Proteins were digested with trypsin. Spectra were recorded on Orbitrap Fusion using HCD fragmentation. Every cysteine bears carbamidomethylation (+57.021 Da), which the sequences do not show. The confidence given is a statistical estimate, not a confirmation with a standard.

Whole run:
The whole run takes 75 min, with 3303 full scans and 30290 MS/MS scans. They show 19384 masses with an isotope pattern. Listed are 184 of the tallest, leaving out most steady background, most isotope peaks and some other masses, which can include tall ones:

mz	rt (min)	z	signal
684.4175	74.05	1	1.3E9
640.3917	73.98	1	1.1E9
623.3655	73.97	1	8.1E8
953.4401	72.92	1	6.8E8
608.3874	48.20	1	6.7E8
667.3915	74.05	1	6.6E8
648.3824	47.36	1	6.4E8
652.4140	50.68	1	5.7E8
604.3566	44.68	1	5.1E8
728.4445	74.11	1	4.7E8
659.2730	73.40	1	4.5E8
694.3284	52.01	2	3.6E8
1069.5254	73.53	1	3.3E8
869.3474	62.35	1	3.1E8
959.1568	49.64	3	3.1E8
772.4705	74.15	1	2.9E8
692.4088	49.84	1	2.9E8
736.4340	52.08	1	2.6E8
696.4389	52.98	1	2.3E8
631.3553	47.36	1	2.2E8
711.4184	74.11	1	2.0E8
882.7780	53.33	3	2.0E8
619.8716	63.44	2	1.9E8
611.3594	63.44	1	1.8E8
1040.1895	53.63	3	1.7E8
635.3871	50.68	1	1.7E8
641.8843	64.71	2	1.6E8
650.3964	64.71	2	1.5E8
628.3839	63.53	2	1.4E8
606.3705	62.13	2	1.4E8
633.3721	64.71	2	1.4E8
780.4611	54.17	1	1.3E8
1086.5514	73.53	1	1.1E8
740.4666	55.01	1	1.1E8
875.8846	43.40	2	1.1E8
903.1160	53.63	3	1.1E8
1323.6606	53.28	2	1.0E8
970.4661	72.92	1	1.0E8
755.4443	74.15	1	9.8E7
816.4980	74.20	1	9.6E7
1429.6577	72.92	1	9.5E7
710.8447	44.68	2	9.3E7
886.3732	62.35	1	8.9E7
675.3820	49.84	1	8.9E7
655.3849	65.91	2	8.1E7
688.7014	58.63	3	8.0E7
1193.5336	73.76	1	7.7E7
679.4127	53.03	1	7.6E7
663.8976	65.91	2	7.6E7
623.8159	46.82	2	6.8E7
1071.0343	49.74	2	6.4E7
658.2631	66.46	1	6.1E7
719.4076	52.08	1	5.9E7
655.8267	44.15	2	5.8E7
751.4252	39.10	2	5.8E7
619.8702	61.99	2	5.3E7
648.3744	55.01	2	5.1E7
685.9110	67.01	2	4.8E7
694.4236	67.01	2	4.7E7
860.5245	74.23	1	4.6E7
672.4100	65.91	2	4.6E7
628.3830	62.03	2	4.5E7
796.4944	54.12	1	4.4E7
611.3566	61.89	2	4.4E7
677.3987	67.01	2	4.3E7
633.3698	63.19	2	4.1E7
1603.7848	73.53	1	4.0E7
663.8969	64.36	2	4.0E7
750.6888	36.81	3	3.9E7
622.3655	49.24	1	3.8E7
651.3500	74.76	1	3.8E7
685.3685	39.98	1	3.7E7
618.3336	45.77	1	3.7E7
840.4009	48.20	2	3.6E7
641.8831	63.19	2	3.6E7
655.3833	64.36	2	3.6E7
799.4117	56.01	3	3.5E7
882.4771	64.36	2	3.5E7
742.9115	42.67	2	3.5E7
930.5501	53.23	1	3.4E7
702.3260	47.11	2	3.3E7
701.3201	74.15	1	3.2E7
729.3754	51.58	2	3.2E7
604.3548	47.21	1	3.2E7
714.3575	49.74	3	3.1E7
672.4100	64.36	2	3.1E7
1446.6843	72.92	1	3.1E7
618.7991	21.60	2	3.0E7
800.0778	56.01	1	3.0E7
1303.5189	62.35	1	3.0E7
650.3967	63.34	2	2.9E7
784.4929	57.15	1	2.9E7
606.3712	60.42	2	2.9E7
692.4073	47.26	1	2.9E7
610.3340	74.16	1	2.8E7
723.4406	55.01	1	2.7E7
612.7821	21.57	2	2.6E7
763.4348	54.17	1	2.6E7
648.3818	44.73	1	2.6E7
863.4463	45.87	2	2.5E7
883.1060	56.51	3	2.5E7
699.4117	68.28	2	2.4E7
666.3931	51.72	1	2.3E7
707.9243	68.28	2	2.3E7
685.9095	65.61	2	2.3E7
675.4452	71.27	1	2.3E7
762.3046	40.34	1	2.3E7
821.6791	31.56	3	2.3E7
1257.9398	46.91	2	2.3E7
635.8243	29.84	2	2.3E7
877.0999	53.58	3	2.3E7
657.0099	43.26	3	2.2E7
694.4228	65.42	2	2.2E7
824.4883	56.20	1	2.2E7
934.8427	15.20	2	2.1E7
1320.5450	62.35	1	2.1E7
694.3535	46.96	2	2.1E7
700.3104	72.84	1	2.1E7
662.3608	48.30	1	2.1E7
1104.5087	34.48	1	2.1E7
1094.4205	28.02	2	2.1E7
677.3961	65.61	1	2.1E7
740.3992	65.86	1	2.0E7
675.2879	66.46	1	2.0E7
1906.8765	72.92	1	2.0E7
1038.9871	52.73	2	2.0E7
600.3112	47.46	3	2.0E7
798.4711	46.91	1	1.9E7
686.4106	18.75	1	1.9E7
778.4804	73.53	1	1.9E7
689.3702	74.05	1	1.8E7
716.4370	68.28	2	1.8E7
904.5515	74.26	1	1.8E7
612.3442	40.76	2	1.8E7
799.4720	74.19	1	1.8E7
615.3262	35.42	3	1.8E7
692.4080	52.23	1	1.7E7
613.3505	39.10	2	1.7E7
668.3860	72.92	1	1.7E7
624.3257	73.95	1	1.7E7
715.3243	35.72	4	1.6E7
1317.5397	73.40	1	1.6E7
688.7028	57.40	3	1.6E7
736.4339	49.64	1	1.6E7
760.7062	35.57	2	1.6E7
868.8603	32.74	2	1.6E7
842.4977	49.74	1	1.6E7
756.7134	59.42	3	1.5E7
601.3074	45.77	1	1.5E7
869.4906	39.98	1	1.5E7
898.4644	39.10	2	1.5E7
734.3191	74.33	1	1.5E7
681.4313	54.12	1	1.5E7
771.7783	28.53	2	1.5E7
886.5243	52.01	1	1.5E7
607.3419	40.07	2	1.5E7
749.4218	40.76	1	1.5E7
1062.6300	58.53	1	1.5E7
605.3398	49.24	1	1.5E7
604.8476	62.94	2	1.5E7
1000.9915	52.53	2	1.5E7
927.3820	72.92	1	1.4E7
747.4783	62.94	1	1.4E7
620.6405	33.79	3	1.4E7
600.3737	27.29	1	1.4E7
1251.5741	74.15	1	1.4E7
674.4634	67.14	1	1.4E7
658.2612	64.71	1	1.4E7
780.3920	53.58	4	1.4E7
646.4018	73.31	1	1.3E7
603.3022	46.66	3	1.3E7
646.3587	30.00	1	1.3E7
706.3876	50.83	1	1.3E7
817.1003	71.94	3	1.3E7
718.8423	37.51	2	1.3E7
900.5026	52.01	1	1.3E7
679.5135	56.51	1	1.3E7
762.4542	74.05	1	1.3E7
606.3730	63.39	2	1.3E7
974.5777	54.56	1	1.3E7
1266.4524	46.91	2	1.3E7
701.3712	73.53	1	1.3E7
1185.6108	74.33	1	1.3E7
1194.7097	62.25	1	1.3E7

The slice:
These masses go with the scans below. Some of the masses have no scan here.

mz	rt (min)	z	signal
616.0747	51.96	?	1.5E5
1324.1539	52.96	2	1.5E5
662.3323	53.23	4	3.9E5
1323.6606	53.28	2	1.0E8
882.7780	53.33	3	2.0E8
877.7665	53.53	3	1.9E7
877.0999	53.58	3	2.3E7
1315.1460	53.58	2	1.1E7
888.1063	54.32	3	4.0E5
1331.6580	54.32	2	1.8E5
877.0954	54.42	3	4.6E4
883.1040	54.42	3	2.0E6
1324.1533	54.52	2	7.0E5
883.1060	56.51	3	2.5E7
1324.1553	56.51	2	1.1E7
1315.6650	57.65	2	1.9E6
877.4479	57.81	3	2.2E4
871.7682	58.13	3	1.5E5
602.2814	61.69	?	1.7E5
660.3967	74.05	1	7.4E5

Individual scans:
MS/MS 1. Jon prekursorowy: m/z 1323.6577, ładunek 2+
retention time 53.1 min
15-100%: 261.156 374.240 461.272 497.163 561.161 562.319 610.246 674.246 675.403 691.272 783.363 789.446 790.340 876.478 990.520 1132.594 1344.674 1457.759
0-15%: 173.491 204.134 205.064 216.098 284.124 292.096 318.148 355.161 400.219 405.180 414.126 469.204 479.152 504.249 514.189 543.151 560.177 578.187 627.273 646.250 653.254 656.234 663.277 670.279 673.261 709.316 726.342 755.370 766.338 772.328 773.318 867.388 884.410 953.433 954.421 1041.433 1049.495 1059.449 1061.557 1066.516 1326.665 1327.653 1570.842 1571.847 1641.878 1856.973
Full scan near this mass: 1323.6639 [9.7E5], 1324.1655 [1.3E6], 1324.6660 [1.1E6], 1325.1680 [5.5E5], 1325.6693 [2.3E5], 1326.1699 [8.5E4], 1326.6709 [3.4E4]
Candidate: NGDSGM[Oxidation]LVNTALLPDAANSNITSIGGK
Assignment confidence: secure
Ion assignments:
y2 204.134
int. GM[Oxidation] 205.064
int. NT 216.098
y3 261.156
int. PDA 284.124
int. SGM[Oxidation] 292.096
int. GM[Oxidation]L 318.148
int. PDAA 355.161
y4 374.240
int. NTAL 400.219
int. SGM[Oxidation]L 405.180
b5-NH3 414.126
y5 461.272
int. PDAAN 469.204
b6-CH4SO 514.189
b6-H2O 560.177
b6-NH3 561.161
y6 562.319
b6 578.187
b7-CH4SO 627.273
a7 663.277
b7-H2O 673.261
b7-NH3 674.246
y7 675.403
b7 691.272
b8-CH4SO 726.342
b8-H2O 772.328
b8-NH3 773.318
y8 789.446
b8 790.340
y9 876.478
y10 990.520
b11-NH3 1059.449
y11 1061.557
y12 1132.594
y14-H2O 1326.665
y14-NH3 1327.653
y14 1344.674
y15 1457.759
y16 1570.842
y16 isotope 1571.847
y17 1641.878
y19 1856.973

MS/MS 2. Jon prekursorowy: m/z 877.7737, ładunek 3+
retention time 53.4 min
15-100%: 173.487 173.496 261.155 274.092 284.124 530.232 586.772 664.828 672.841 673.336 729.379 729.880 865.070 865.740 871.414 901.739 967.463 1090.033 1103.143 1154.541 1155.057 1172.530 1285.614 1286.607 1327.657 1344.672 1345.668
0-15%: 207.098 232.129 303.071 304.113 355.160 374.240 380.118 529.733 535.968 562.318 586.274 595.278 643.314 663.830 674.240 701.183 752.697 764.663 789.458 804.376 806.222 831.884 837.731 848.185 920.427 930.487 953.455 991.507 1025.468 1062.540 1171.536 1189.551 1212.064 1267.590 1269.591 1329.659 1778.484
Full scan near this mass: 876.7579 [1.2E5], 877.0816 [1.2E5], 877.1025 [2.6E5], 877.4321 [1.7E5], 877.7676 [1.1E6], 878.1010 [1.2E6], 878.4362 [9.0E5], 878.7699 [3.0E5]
Relative to scan 1, this peptide measures about 15.00 Da lighter. Recurring here: scan 1's y3, y4, y6 and y8.
Candidate: NGDSGMLVNTALLPDAAN[Deamidated]SNITSIGGK
Assignment confidence: favoured
Alternative assignments: NGDSGMLVNTALLPDAANSN[Deamidated]ITSIGGK [outside chance]
Positional isomers that this scan does not fully resolve.
Ion assignments (first sequence):
y3 261.155
int. PDA 284.124
int. PDAA 355.160
y4 374.240
y6 562.318
y14-NH3++ 664.828
y14++ 673.336
y15++ 729.880
y8 789.458
y10 991.507
y11 1062.540
b13-NH3 1269.591
y14-H2O 1327.657
y14 1345.668

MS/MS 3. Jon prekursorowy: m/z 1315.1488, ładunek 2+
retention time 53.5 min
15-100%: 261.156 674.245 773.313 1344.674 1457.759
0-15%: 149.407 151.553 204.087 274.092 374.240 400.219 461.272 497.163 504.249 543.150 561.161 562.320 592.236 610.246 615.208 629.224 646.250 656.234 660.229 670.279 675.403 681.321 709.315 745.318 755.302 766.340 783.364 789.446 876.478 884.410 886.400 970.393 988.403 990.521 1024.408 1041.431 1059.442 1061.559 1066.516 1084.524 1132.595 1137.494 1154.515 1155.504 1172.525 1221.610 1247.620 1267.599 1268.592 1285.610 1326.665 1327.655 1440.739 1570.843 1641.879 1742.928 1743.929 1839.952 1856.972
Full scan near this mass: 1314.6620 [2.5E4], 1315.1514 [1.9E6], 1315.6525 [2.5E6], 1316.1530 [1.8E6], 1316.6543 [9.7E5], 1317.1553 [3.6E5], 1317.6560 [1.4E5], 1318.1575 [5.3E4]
Relative to scan 1, the neutral mass is about 17.02 Da lighter. The peaks in common include scan 1's y10, y11, y12, y14, y15, y16, y17 and y19. Shifted by that mass: scan 1's b6 to 561.161, b7 to 674.245, b8 to 773.313.
Candidate: N[Ammonia-loss]GDSGM[Oxidation]LVNTALLPDAANSNITSIGGK
Assignment confidence: favoured
Ion assignments:
y3 261.156
y4 374.240
int. NTAL 400.219
y5 461.272
b6-CH4SO 497.163
b6-H2O 543.150
b6 561.161
y6 562.320
b7-CH4SO 610.246
a7 646.250
b7-H2O 656.234
b7 674.245
y7 675.403
b8-CH4SO 709.315
a8 745.318
b8-H2O 755.302
b8 773.313
y8 789.446
y9 876.478
b10-H2O 970.393
b10 988.403
y10 990.521
b11-H2O 1041.431
b11 1059.442
y11 1061.559
y12 1132.595
b12-H2O 1154.515
b12-NH3 1155.504
b12 1172.525
b13-CH4SO 1221.610
y13 1247.620
b13-H2O 1267.599
b13-NH3 1268.592
b13 1285.610
y14-H2O 1326.665
y14-NH3 1327.655
y14 1344.674
y15-NH3 1440.739
y15 1457.759
y16 1570.843
y17 1641.879
y18 1742.928
y18 isotope 1743.929
y19-NH3 1839.952
y19 1856.972

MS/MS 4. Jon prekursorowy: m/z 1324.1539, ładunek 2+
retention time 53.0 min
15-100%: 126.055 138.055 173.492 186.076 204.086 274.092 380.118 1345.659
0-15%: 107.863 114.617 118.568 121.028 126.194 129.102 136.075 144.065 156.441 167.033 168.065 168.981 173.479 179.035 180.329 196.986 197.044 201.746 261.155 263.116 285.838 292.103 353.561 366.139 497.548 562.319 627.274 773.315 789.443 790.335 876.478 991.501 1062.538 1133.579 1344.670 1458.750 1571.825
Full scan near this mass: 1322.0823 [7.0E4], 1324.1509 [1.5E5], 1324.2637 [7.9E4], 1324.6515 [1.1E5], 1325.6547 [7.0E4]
Against scan 1, this peptide measures about 0.99 Da heavier. Recurring here: that scan's b8, y3, y6, y8 and y9. Shifted by that mass: that scan's y10 to 991.501, y11 to 1062.538, y12 to 1133.579, y14 to 1345.659, y15 to 1458.750.
Candidate: NGDSGM[Oxidation]LVNTALLPDAAN[Deamidated]SNITSIGGK
Assignment confidence: probable
Ion assignments:
y1-H2O 129.102
y3 261.155
y6 562.319
b7-CH4SO 627.274
b8-NH3 773.315
y8 789.443
b8 790.335
y9 876.478
y10 991.501
y11 1062.538
y12 1133.579
y14 1345.659
y15 1458.750
y16 1571.825

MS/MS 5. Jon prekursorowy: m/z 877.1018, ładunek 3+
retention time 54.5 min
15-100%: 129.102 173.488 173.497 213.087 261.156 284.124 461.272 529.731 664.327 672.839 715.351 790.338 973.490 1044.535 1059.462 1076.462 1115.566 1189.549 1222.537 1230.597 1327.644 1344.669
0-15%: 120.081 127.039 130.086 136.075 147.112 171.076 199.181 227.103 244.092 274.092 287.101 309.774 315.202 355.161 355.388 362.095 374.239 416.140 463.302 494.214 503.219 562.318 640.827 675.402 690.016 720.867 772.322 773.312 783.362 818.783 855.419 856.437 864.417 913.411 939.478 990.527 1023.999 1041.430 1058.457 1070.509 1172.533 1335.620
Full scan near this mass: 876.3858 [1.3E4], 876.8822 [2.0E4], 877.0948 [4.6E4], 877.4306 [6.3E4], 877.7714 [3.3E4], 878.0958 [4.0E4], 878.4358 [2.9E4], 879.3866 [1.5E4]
Candidate: no confident match

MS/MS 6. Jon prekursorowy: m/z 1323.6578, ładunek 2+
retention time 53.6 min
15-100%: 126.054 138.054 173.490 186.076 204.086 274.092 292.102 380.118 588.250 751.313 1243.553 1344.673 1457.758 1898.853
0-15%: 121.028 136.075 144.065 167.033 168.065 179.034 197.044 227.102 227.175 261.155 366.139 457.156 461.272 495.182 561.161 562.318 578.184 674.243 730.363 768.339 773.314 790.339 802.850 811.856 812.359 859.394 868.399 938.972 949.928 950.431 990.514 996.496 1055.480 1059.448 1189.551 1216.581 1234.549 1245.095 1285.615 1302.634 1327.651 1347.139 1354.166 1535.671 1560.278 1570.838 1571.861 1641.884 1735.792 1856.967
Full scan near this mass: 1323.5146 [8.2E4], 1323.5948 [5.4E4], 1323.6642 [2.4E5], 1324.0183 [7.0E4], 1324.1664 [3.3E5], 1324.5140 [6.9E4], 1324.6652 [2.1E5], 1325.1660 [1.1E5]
Same precursor as scan 1 and at about the same time. Recurring here: that scan's y5, y6, y10, y14, y15, y16, y17 and y19.
Candidate: NGDSGM[Oxidation]LVNTALLPDAANSNITSIGGK
Assignment confidence: probable
Ion assignments:
y3 261.155
y5 461.272
b6-NH3 561.161
y6 562.318
b6 578.184
b7-NH3 674.243
b8-NH3 773.314
b8 790.339
y10 990.514
b11-NH3 1059.448
b12 1189.551
b13-NH3 1285.615
b13 1302.634
y14-NH3 1327.651
y14 1344.673
y15 1457.758
y16 1570.838
y17 1641.884
y19 1856.967

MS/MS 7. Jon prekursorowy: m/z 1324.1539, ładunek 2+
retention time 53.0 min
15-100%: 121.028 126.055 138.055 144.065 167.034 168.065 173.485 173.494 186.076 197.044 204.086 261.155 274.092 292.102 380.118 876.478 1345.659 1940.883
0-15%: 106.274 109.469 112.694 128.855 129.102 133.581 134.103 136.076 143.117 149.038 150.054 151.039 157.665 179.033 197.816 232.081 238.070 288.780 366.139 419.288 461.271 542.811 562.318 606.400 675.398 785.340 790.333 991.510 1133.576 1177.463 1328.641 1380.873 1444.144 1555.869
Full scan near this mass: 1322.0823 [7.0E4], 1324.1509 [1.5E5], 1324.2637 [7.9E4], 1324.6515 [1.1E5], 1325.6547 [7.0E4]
Same precursor as scan 4 and at about the same time. Recurring here: that scan's b8, y3, y6, y9, y10, y12 and y14.
Candidate: NGDSGM[Oxidation]LVNTALLPDAAN[Deamidated]SNITSIGGK
Assignment confidence: probable
Ion assignments:
y1-H2O 129.102
y3 261.155
y5 461.271
y6 562.318
y7 675.398
b8 790.333
y9 876.478
y10 991.510
y12 1133.576
y14-NH3 1328.641
y14 1345.659

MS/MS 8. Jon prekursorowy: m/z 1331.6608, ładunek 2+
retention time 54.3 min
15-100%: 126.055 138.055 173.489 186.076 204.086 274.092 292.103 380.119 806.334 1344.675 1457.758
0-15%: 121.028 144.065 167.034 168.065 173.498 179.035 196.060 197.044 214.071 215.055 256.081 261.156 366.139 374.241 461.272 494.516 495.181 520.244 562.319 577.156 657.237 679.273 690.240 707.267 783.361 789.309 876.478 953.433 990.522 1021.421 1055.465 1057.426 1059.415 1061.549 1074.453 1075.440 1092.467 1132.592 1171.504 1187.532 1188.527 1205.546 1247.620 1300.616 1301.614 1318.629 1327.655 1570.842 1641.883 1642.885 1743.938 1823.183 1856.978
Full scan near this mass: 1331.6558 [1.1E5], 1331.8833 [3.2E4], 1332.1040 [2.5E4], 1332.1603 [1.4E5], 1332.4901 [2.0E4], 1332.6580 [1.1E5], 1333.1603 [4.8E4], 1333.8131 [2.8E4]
Relative to scan 6, this peptide measures about 16.01 Da heavier. Recurring here: that scan's y5, y6, y10, y14, y15, y16, y17 and y19. Moved by the same mass: scan 6's b8 to 806.334, b12 to 1205.546, b13 to 1318.629.
Candidate: NGDSGM[Dioxidation]LVNTALLPDAANSNITSIGGK
Assignment confidence: probable
Ion assignments:
y3 261.156
y4 374.241
y5 461.272
y6 562.319
b6-NH3 577.156
a7 679.273
b7-NH3 690.240
b7 707.267
b8-NH3 789.309
b8 806.334
y9 876.478
y10 990.522
b10 1021.421
y11 1061.549
b11-H2O 1074.453
b11-NH3 1075.440
b11 1092.467
y12 1132.592
b12-H2O 1187.532
b12-NH3 1188.527
b12 1205.546
y13 1247.620
b13-H2O 1300.616
b13-NH3 1301.614
b13 1318.629
y14-NH3 1327.655
y14 1344.675
y15 1457.758
y16 1570.842
y17 1641.883
y17 isotope 1642.885
y19 1856.978

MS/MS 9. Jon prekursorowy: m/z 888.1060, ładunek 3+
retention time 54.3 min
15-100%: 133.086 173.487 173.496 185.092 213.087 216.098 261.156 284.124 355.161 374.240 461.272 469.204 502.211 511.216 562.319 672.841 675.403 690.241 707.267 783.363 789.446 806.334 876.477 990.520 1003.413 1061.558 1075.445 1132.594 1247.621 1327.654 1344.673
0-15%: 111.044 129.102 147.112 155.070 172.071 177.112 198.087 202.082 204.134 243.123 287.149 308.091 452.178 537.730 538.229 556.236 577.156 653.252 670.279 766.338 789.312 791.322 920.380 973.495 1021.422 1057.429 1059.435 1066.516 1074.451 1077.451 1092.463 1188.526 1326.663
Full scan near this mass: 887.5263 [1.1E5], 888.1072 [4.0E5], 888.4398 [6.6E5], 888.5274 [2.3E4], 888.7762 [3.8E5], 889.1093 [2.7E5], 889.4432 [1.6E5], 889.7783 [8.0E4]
Same neutral mass as scan 8, in a different charge state and at about the same time. Shared peaks include that scan's y5, y6, y9, y10, y11, y12, y13 and y14.
Candidate: NGDSGM[Dioxidation]LVNTALLPDAANSNITSIGGK
Assignment confidence: probable
Ion assignments:
y1-H2O 129.102
y1 147.112
b2 172.071
int. PD-CO 185.092
int. NT-H2O 198.087
int. NS 202.082
y2 204.134
int. PD 213.087
int. NT 216.098
y3 261.156
int. PDA 284.124
int. SGM[Dioxidation] 308.091
int. PDAA 355.161
y4 374.240
y5 461.272
int. PDAAN 469.204
int. PDAANS 556.236
y6 562.319
b6-NH3 577.156
y14++ 672.841
y7 675.403
b7-NH3 690.241
b7 707.267
b8-NH3 789.312
y8 789.446
b8 806.334
y9 876.477
b9 920.380
y10-NH3 973.495
y10 990.520
b10-H2O 1003.413
b10 1021.422
y11 1061.558
b11-H2O 1074.451
b11-NH3 1075.445
b11 1092.463
y12 1132.594
b12-NH3 1188.526
y13 1247.621
y14-H2O 1326.663
y14-NH3 1327.654
y14 1344.673

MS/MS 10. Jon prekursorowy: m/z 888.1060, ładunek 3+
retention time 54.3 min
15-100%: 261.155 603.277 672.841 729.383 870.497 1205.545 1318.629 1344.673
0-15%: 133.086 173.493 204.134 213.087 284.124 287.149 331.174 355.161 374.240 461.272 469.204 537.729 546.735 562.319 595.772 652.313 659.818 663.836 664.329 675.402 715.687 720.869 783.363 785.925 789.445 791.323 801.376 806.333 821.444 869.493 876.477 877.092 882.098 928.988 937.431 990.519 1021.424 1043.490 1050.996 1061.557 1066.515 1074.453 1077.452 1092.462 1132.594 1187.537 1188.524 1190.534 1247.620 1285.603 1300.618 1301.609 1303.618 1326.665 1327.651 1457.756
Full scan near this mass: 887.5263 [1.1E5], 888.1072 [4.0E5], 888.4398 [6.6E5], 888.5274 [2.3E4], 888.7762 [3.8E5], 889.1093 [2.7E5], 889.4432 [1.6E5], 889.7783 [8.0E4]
Same precursor as scan 9 and at about the same time. Recurring here: that scan's y8, y9, y10, y11, y12, y13, y14 and y14++.
Candidate: NGDSGM[Dioxidation]LVNTALLPDAANSNITSIGGK
Assignment confidence: probable
Ion assignments:
y2 204.134
int. PD 213.087
y3 261.155
int. PDA 284.124
int. PDAA 355.161
y4 374.240
y5 461.272
int. PDAAN 469.204
y6 562.319
y14-H2O++ 663.836
y14-NH3++ 664.329
y14++ 672.841
y7 675.402
y15-NH3++ 720.869
y15++ 729.383
y16++ 785.925
y8 789.445
b8 806.333
y17++ 821.444
y9 876.477
prec-H2O+++ 882.098
y19++ 928.988
y10 990.519
b10 1021.424
y11 1061.557
b11-H2O 1074.453
b11 1092.462
y12 1132.594
b12-H2O 1187.537
b12-NH3 1188.524
b12 1205.545
y13 1247.620
b13-H2O 1300.618
b13-NH3 1301.609
b13 1318.629
y14-H2O 1326.665
y14-NH3 1327.651
y14 1344.673
y15 1457.756

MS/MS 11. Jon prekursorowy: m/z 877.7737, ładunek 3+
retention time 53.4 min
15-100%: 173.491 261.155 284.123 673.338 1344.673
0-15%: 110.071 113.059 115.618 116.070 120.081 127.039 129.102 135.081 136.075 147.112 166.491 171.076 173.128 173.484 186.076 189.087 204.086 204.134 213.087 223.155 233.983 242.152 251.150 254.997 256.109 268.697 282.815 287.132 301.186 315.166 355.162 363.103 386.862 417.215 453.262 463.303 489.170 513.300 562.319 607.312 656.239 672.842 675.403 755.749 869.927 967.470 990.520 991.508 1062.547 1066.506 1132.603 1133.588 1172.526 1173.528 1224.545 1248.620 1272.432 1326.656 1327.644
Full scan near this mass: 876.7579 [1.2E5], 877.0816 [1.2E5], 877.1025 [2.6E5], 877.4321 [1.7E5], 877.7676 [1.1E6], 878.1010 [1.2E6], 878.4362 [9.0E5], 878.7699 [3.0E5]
Against scan 7, this peptide measures about 15.99 Da lighter. Recurring here: that scan's y3, y6 and y7.
Candidate: N[Deamidated]GDSGMLVNTALLPDAANSNITSIGGK
Assignment confidence: uncertain
Alternative assignments: NGDSGMLVN[Deamidated]TALLPDAANSNITSIGGK [outside chance]; NGDSGMLVNTALLPDAANSNITSIGGK via the M+1 peak [outside chance]
Ion assignments (first sequence):
y1-H2O 129.102
y1 147.112
y2 204.134
y3 261.155
int. PDA 284.123
int. NTA 287.132
int. VNT 315.166
int. PDAA 355.162
y6 562.319
y14++ 672.842
y7 675.403
y10 990.520
y12 1132.603
y14-H2O 1326.656
y14-NH3 1327.644
y14 1344.673

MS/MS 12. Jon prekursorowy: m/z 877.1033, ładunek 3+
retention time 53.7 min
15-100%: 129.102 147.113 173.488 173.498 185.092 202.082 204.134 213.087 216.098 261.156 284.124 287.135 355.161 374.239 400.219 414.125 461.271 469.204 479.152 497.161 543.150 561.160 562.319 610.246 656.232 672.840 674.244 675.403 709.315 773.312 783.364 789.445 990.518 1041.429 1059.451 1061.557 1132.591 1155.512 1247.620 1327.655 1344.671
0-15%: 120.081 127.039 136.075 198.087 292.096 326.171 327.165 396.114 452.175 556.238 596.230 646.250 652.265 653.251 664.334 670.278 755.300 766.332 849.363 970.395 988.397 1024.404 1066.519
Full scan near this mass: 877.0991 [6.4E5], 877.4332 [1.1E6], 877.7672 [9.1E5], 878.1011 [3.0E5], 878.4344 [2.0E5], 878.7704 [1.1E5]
Against scan 1, this peptide measures about 17.01 Da lighter. The peaks in common include that scan's y5, y6, y7, y8, y10, y11, y12 and y14. Shifted by that mass: scan 1's b7 to 674.244, b8 to 773.312.
Candidate: N[Ammonia-loss]GDSGM[Oxidation]LVNTALLPDAANSNITSIGGK
Assignment confidence: favoured
Ion assignments:
y1-H2O 129.102
y1 147.113
int. PD-CO 185.092
int. NT-H2O 198.087
int. NS 202.082
y2 204.134
int. PD 213.087
int. NT 216.098
y3 261.156
int. PDA 284.124
int. NTA 287.135
int. SGM[Oxidation] 292.096
int. LPD 326.171
int. PDAA 355.161
y4 374.239
b5-H2O 396.114
int. NTAL 400.219
b5 414.125
y5 461.271
int. PDAAN 469.204
b6-CH4SO 497.161
b6-H2O 543.150
int. PDAANS 556.238
b6 561.160
y6 562.319
b7-CH4SO 610.246
a7 646.250
b7-H2O 656.232
y14-NH3++ 664.334
y14++ 672.840
b7 674.244
y7 675.403
b8-CH4SO 709.315
b8-H2O 755.300
b8 773.312
y8 789.445
b10-H2O 970.395
b10 988.397
y10 990.518
b11-H2O 1041.429
y11 1061.557
y12 1132.591
y13 1247.620
y14-NH3 1327.655
y14 1344.671

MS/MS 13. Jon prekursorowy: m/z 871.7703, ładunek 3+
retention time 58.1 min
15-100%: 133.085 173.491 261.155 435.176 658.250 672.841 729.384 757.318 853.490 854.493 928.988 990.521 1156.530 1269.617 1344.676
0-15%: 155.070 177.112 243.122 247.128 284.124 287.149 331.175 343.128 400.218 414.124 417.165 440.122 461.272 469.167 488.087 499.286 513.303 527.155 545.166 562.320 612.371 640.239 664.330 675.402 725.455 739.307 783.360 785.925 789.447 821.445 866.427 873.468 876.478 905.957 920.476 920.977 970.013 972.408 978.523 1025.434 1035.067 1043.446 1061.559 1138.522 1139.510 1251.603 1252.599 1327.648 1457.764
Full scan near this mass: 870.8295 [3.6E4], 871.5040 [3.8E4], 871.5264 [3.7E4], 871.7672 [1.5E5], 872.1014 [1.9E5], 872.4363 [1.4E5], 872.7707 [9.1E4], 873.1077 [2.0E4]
Compared with scan 1, the neutral mass is about 33.01 Da lighter. The peaks in common include scan 1's y6, y7, y8, y9, y10, y11, y14 and y15. Shifted by that mass: that scan's b6 to 545.166, b7 to 658.250, b8 to 757.318.
Candidate: N[Ammonia-loss]GDSGMLVNTALLPDAANSNITSIGGK
Assignment confidence: favoured
Ion assignments:
y3 261.155
int. PDA 284.124
int. NTAL 400.218
b5 414.124
y5 461.272
b6-H2O 527.155
b6 545.166
y6 562.320
b7-H2O 640.239
b7 658.250
y14-NH3++ 664.330
y14++ 672.841
y7 675.402
y15++ 729.384
b8-H2O 739.307
b8 757.318
y16++ 785.925
y8 789.447
y17++ 821.445
y9 876.478
y19-NH3++ 920.476
y19-NH3++ isotope 920.977
y19++ 928.988
y20-NH3++ 970.013
b10 972.408
y20++ 978.523
y10 990.521
b11-H2O 1025.434
y21++ 1035.067
b11 1043.446
y11 1061.559
b12-H2O 1138.522
b12-NH3 1139.510
b12 1156.530
b13-H2O 1251.603
b13 1269.617
y14-NH3 1327.648
y14 1344.676
y15 1457.764

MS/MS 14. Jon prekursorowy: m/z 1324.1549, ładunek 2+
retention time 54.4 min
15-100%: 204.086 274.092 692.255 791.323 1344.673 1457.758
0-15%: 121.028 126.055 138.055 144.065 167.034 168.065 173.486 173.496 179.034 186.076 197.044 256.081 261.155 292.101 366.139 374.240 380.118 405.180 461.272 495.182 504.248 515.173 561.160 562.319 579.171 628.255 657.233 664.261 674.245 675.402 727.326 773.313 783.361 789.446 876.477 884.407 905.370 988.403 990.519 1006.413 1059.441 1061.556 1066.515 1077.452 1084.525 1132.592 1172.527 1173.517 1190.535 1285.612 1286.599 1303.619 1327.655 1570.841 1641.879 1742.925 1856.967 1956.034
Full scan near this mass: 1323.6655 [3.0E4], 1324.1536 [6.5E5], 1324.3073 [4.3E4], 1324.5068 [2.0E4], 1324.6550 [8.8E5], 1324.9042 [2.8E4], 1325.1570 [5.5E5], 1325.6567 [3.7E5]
The same precursor as scan 4. A modification may sit on another residue here, which would move the fragments between the two sites. Recurring here: that scan's y3, y6, y8 and y9.
Candidate: N[Deamidated]GDSGM[Oxidation]LVNTALLPDAANSNITSIGGK
Assignment confidence: secure
Ion assignments:
y3 261.155
y4 374.240
int. SGM[Oxidation]L 405.180
y5 461.272
b6-CH4SO 515.173
b6-H2O 561.160
y6 562.319
b6 579.171
b7-CH4SO 628.255
a7 664.261
b7-H2O 674.245
y7 675.402
b7 692.255
b8-CH4SO 727.326
b8-H2O 773.313
y8 789.446
b8 791.323
y9 876.477
b9 905.370
b10-H2O 988.403
y10 990.519
b10 1006.413
b11-H2O 1059.441
y11 1061.556
b11 1077.452
y12 1132.592
b12-H2O 1172.527
b12-NH3 1173.517
b12 1190.535
b13-H2O 1285.612
b13-NH3 1286.599
b13 1303.619
y14-NH3 1327.655
y14 1344.673
y15 1457.758
y16 1570.841
y17 1641.879
y18 1742.925
y19 1856.967
y20 1956.034

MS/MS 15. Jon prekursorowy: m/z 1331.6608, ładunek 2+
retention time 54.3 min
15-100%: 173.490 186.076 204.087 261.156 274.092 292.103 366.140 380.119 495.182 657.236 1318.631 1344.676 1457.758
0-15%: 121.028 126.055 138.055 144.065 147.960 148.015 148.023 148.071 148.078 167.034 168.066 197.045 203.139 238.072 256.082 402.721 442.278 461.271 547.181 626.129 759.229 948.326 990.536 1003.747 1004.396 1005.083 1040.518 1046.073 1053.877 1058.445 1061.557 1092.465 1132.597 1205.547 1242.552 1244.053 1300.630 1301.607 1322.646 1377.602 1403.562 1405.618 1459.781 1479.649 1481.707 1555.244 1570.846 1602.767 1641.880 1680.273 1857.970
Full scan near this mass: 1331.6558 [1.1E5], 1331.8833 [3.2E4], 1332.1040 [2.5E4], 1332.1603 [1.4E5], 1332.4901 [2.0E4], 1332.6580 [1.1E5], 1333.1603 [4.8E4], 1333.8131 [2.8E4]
Candidate: NGDSGM[Dioxidation]LVNTALLPDAANSNITSIGGK
Assignment confidence: uncertain
Ion assignments:
y3 261.156
y5 461.271
b10-NH3 1004.396
y11 1061.557
b11 1092.465
y12 1132.597
b12 1205.547
b13-H2O 1300.630
b13-NH3 1301.607
b13 1318.631
prec-H2O++ 1322.646
y14 1344.676
y15 1457.758
y16 1570.846
y17 1641.880

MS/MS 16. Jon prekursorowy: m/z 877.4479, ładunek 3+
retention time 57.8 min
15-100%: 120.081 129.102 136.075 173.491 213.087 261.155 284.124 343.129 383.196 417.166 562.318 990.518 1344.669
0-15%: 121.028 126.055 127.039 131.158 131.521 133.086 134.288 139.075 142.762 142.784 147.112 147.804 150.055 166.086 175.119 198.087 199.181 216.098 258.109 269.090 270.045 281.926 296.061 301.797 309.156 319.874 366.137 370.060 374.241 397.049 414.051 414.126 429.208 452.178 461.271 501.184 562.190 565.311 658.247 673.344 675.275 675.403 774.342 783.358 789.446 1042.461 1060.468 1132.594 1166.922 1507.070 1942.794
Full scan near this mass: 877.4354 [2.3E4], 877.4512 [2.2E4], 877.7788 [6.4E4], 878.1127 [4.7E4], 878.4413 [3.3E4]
Compared with scan 1, this peptide measures about 15.98 Da lighter. Shared peaks include that scan's y4, y5, y6, y7, y8, y10, y12 and y14.
Candidate: NGDSGMLVNTALLPDAANSNITSIGGK
Assignment confidence: secure
Ion assignments:
y1-H2O 129.102
y1 147.112
int. DAA 258.109
y3 261.155
b3-H2O 269.090
int. PDA 284.124
y4 374.241
b5-NH3 414.126
int. NSNI 429.208
y5 461.271
b6 562.190
y6 562.318
b7-NH3 658.247
b7 675.275
y7 675.403
b8 774.342
y8 789.446
y10 990.518
b11-H2O 1042.461
b11 1060.468
y12 1132.594
y14 1344.669

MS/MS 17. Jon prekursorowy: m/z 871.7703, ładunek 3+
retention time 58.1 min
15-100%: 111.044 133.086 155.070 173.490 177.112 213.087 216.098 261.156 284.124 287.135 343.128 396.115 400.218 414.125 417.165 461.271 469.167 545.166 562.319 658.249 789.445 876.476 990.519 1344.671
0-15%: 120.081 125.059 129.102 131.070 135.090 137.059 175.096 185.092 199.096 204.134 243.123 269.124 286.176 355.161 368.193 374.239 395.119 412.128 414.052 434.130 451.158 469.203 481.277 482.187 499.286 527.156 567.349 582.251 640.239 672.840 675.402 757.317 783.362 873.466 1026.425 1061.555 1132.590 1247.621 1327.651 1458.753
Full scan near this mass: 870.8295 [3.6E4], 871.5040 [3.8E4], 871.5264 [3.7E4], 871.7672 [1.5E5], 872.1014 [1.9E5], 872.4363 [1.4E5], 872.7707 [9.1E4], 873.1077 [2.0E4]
Against scan 16, the neutral mass is about 17.03 Da lighter. Recurring here: scan 16's y4, y5, y6, y7, y8, y10, y12 and y14. Moved by the same mass: scan 16's b6 to 545.166, b7 to 658.249, b8 to 757.317.
Candidate: N[Ammonia-loss]GDSGMLVNTALLPDAANSNITSIGGK
Assignment confidence: favoured
Ion assignments:
y1-H2O 129.102
y2 204.134
y3 261.156
int. NTA-H2O 269.124
int. PDA 284.124
int. TAL 286.176
int. NTA 287.135
int. PDAA 355.161
y4 374.239
b5-H2O 396.115
int. NTAL 400.218
b5 414.125
y5 461.271
int. PDAAN 469.203
b6-H2O 527.156
b6 545.166
y6 562.319
b7-H2O 640.239
b7 658.249
y14++ 672.840
y7 675.402
b8 757.317
y8 789.445
y9 876.476
y10 990.519
b11-NH3 1026.425
y11 1061.555
y12 1132.590
y13 1247.621
y14-NH3 1327.651
y14 1344.671

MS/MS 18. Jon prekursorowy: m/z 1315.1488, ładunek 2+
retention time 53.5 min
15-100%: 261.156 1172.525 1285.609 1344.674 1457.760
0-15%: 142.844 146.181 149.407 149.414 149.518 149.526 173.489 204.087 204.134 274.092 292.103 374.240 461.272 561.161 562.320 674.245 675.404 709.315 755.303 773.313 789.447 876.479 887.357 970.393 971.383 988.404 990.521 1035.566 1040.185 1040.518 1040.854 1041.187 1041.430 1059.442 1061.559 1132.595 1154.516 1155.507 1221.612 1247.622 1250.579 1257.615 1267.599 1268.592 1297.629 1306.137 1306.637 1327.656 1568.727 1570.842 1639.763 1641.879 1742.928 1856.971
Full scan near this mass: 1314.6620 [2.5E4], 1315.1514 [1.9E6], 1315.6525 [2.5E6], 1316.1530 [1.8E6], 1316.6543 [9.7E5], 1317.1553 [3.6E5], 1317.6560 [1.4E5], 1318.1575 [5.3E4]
Compared with scan 1, this peptide measures about 17.02 Da lighter. The peaks in common include that scan's y10, y11, y12, y14, y15, y16, y17 and y19. Moved by the same mass: that scan's b6 to 561.161, b7 to 674.245, b8 to 773.313.
Candidate: N[Ammonia-loss]GDSGM[Oxidation]LVNTALLPDAANSNITSIGGK
Assignment confidence: favoured
Ion assignments:
y2 204.134
y3 261.156
y4 374.240
y5 461.272
b6 561.161
y6 562.320
b7 674.245
y7 675.404
b8-CH4SO 709.315
b8-H2O 755.303
b8 773.313
y8 789.447
y9 876.479
b9 887.357
b10-H2O 970.393
b10-NH3 971.383
b10 988.404
y10 990.521
b11-H2O 1041.430
b11 1059.442
y11 1061.559
y12 1132.595
b12-H2O 1154.516
b12-NH3 1155.507
b12 1172.525
b13-CH4SO 1221.612
y13 1247.622
a13 1257.615
b13-H2O 1267.599
b13-NH3 1268.592
b13 1285.609
prec-H2O++ 1306.137
prec-NH3++ 1306.637
y14-NH3 1327.656
y14 1344.674
y15 1457.760
b16 1568.727
y16 1570.842
b17 1639.763
y17 1641.879
y18 1742.928
y19 1856.971

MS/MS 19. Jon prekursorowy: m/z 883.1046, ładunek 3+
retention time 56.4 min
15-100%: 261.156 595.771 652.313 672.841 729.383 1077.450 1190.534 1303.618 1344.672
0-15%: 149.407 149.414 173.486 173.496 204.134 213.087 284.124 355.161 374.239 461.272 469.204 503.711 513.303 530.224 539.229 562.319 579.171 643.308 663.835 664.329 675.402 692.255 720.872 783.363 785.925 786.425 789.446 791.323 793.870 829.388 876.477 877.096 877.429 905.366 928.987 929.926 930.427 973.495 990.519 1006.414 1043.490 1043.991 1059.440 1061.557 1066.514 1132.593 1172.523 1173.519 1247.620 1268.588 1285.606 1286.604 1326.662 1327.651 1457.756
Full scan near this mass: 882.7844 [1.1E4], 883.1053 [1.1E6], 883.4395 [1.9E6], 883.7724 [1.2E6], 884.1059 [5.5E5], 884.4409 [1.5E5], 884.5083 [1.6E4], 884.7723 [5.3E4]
Same neutral mass as scan 4, at another charge, but 3 min later. A modification may sit on another residue here, which would move the fragments between the two sites. The peaks in common include scan 4's y3, y6, y8 and y9.
Candidate: N[Deamidated]GDSGM[Oxidation]LVNTALLPDAANSNITSIGGK
Assignment confidence: probable
Ion assignments:
y2 204.134
int. PD 213.087
y3 261.156
int. PDA 284.124
int. PDAA 355.161
y4 374.239
y5 461.272
int. PDAAN 469.204
y6 562.319
b6 579.171
y14-H2O++ 663.835
y14-NH3++ 664.329
y14++ 672.841
y7 675.402
b7 692.255
y15-NH3++ 720.872
y15++ 729.383
y16++ 785.925
y16++ isotope 786.425
y8 789.446
b8 791.323
y9 876.477
prec-H2O+++ 877.096
prec-NH3+++ 877.429
b9 905.366
y19++ 928.987
y10-NH3 973.495
y10 990.519
b10 1006.414
b11-H2O 1059.440
y11 1061.557
b11 1077.450
y12 1132.593
b12-H2O 1172.523
b12-H2O isotope 1173.519
b12 1190.534
y13 1247.620
b13-H2O 1285.606
b13-H2O isotope 1286.604
b13 1303.618
y14-H2O 1326.662
y14-NH3 1327.651
y14 1344.672
y15 1457.756

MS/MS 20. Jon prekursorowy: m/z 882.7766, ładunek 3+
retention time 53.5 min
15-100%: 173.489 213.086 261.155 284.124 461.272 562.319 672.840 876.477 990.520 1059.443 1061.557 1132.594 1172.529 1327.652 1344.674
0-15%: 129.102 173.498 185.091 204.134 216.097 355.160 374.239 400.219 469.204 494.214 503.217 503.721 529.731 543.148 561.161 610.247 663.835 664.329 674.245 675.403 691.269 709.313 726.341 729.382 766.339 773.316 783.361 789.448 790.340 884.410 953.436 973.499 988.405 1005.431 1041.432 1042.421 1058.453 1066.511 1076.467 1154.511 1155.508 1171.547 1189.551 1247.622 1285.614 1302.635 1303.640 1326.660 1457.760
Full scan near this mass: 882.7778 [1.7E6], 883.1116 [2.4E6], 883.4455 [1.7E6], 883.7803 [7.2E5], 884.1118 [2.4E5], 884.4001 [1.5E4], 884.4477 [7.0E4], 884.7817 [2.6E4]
The same neutral mass as scan 6, in a different charge state and at about the same time. Shared peaks include that scan's b12, b13, y3, y5, y6, y10, y14 and y15.
Candidate: NGDSGM[Oxidation]LVNTALLPDAANSNITSIGGK
Assignment confidence: secure
Ion assignments:
y1-H2O 129.102
int. PD-CO 185.091
y2 204.134
int. PD 213.086
int. NT 216.097
y3 261.155
int. PDA 284.124
int. PDAA 355.160
y4 374.239
int. NTAL 400.219
y5 461.272
int. PDAAN 469.204
b6-NH3 561.161
y6 562.319
y14-H2O++ 663.835
y14-NH3++ 664.329
y14++ 672.840
b7-NH3 674.245
y7 675.403
b7 691.269
b8-CH4SO 726.341
y15++ 729.382
b8-NH3 773.316
y8 789.448
b8 790.340
y9 876.477
y10-NH3 973.499
b10-NH3 988.405
y10 990.520
b10 1005.431
b11-H2O 1058.453
b11-NH3 1059.443
y11 1061.557
b11 1076.467
y12 1132.594
b12-H2O 1171.547
b12-NH3 1172.529
b12 1189.551
y13 1247.622
b13-NH3 1285.614
b13 1302.635
b13 isotope 1303.640
y14-H2O 1326.660
y14-NH3 1327.652
y14 1344.674
y15 1457.760

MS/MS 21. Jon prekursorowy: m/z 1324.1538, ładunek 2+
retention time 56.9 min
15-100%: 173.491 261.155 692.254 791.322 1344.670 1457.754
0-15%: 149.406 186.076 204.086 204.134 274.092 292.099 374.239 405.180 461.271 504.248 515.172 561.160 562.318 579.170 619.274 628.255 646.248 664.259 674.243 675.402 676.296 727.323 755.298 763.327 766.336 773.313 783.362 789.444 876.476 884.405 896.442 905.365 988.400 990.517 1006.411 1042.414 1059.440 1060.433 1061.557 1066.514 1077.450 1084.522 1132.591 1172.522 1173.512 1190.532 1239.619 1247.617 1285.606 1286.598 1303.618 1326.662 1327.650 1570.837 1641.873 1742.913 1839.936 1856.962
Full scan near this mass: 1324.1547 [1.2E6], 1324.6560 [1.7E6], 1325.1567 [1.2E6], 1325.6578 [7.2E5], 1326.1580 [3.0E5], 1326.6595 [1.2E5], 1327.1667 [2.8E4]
The same precursor as scan 4, but 4 min later. A modification may sit on another residue here, which would move the fragments between the two sites. Shared peaks include that scan's y3, y6, y8 and y9.
Candidate: N[Deamidated]GDSGM[Oxidation]LVNTALLPDAANSNITSIGGK
Assignment confidence: secure
Ion assignments:
y2 204.134
y3 261.155
y4 374.239
int. SGM[Oxidation]L 405.180
y5 461.271
b6-CH4SO 515.172
b6-H2O 561.160
y6 562.318
b6 579.170
b7-CH4SO 628.255
a7 664.259
b7-H2O 674.243
y7 675.402
b7 692.254
b8-CH4SO 727.323
a8 763.327
b8-H2O 773.313
y8 789.444
b8 791.322
y9 876.476
b9 905.365
b10-H2O 988.400
y10 990.517
b10 1006.411
b11-H2O 1059.440
y11 1061.557
b11 1077.450
y12 1132.591
b12-H2O 1172.522
b12-NH3 1173.512
b12 1190.532
b13-CH4SO 1239.619
y13 1247.617
b13-H2O 1285.606
b13-NH3 1286.598
b13 1303.618
y14-H2O 1326.662
y14-NH3 1327.650
y14 1344.670
y15 1457.754
y16 1570.837
y17 1641.873
y18 1742.913
y19-NH3 1839.936
y19 1856.962

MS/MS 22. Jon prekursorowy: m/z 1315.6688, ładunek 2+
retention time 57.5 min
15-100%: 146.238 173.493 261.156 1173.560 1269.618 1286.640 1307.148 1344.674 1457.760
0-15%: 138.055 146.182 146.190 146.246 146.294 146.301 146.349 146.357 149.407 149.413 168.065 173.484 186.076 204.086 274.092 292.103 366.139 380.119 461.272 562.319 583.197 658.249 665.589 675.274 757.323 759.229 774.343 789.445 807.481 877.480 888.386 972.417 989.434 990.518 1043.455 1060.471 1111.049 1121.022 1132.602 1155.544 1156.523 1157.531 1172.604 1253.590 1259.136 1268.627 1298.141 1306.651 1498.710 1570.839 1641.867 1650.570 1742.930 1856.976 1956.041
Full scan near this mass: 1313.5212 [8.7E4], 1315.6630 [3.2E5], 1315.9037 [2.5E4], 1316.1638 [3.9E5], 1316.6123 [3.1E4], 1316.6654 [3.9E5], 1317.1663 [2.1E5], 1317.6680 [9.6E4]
The same neutral mass as scan 16, in a different charge state and at about the same time. The peaks in common include scan 16's b11, y3, y5, y6, y8, y10, y12 and y14.
Candidate: NGDSGMLVNTALLPDAANSNITSIGGK
Assignment confidence: secure
Ion assignments:
y3 261.156
y5 461.272
y6 562.319
b7-NH3 658.249
b7 675.274
b8-NH3 757.323
b8 774.343
y8 789.445
b9 888.386
b10-NH3 972.417
b10 989.434
y10 990.518
b11-NH3 1043.455
b11 1060.471
y12 1132.602
b12-H2O 1155.544
b12-NH3 1156.523
b12-NH3 isotope 1157.531
y24++ 1172.604
b12 1173.560
b13-H2O 1268.627
b13-NH3 1269.618
b13 1286.640
prec-H2O++ 1306.651
prec-NH3++ 1307.148
y14 1344.674
y15 1457.760
b15 1498.710
y16 1570.839
y17 1641.867
y18 1742.930
y19 1856.976
y20 1956.041

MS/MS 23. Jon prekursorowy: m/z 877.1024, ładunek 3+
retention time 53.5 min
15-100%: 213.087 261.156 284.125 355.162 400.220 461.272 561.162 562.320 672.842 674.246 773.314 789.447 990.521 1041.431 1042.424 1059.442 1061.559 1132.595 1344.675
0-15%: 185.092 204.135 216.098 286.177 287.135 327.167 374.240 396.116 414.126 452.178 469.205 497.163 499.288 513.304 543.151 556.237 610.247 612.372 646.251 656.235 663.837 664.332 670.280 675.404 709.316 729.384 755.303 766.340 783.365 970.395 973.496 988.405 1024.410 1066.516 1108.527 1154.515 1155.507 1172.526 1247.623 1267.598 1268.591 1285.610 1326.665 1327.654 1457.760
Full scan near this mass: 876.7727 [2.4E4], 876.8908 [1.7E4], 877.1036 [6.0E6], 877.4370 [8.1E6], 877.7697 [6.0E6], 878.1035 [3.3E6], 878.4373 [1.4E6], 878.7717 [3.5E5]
Relative to scan 1, the neutral mass is about 17.02 Da lighter. The peaks in common include scan 1's y6, y7, y8, y10, y11, y12, y14 and y15. Moved by the same mass: scan 1's b6 to 561.162, b7 to 674.246, b8 to 773.314.
Candidate: N[Ammonia-loss]GDSGM[Oxidation]LVNTALLPDAANSNITSIGGK
Assignment confidence: favoured
Ion assignments:
int. PD-CO 185.092
y2 204.135
int. PD 213.087
int. NT 216.098
y3 261.156
int. PDA 284.125
int. TAL 286.177
int. NTA 287.135
int. PDAA 355.162
y4 374.240
b5-H2O 396.116
int. NTAL 400.220
b5 414.126
y5 461.272
int. PDAAN 469.205
b6-CH4SO 497.163
b6-H2O 543.151
int. PDAANS 556.237
b6 561.162
y6 562.320
b7-CH4SO 610.247
a7 646.251
b7-H2O 656.235
y14-H2O++ 663.837
y14-NH3++ 664.332
y14++ 672.842
b7 674.246
y7 675.404
b8-CH4SO 709.316
y15++ 729.384
b8-H2O 755.303
b8 773.314
y8 789.447
b10-H2O 970.395
y10-NH3 973.496
b10 988.405
y10 990.521
b11-H2O 1041.431
b11-NH3 1042.424
b11 1059.442
y11 1061.559
b12-CH4SO 1108.527
y12 1132.595
b12-H2O 1154.515
b12-NH3 1155.507
b12 1172.526
y13 1247.623
b13-H2O 1267.598
b13-NH3 1268.591
b13 1285.610
y14-H2O 1326.665
y14-NH3 1327.654
y14 1344.675
y15 1457.760

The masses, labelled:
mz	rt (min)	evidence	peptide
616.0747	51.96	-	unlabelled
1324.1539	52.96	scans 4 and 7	NGDSGM[Oxidation]LVNTALLPDAAN[Deamidated]SNITSIGGK
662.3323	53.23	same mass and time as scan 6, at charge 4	NGDSGM[Oxidation]LVNTALLPDAANSNITSIGGK
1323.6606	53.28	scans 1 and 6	NGDSGM[Oxidation]LVNTALLPDAANSNITSIGGK
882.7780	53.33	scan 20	NGDSGM[Oxidation]LVNTALLPDAANSNITSIGGK
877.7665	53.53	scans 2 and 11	NGDSGMLVNTALLPDAAN[Deamidated]SNITSIGGK (site uncertain)
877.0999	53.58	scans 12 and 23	N[Ammonia-loss]GDSGM[Oxidation]LVNTALLPDAANSNITSIGGK (uncertain)
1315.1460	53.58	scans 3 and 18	N[Ammonia-loss]GDSGM[Oxidation]LVNTALLPDAANSNITSIGGK (uncertain)
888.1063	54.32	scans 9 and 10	NGDSGM[Dioxidation]LVNTALLPDAANSNITSIGGK
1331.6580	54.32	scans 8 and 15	NGDSGM[Dioxidation]LVNTALLPDAANSNITSIGGK
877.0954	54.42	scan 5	unlabelled
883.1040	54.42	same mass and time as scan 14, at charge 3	N[Deamidated]GDSGM[Oxidation]LVNTALLPDAANSNITSIGGK
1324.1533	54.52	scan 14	N[Deamidated]GDSGM[Oxidation]LVNTALLPDAANSNITSIGGK
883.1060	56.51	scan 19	N[Deamidated]GDSGM[Oxidation]LVNTALLPDAANSNITSIGGK
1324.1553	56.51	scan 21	N[Deamidated]GDSGM[Oxidation]LVNTALLPDAANSNITSIGGK
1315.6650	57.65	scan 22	NGDSGMLVNTALLPDAANSNITSIGGK
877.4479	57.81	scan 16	NGDSGMLVNTALLPDAANSNITSIGGK
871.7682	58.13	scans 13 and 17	N[Ammonia-loss]GDSGMLVNTALLPDAANSNITSIGGK (uncertain)
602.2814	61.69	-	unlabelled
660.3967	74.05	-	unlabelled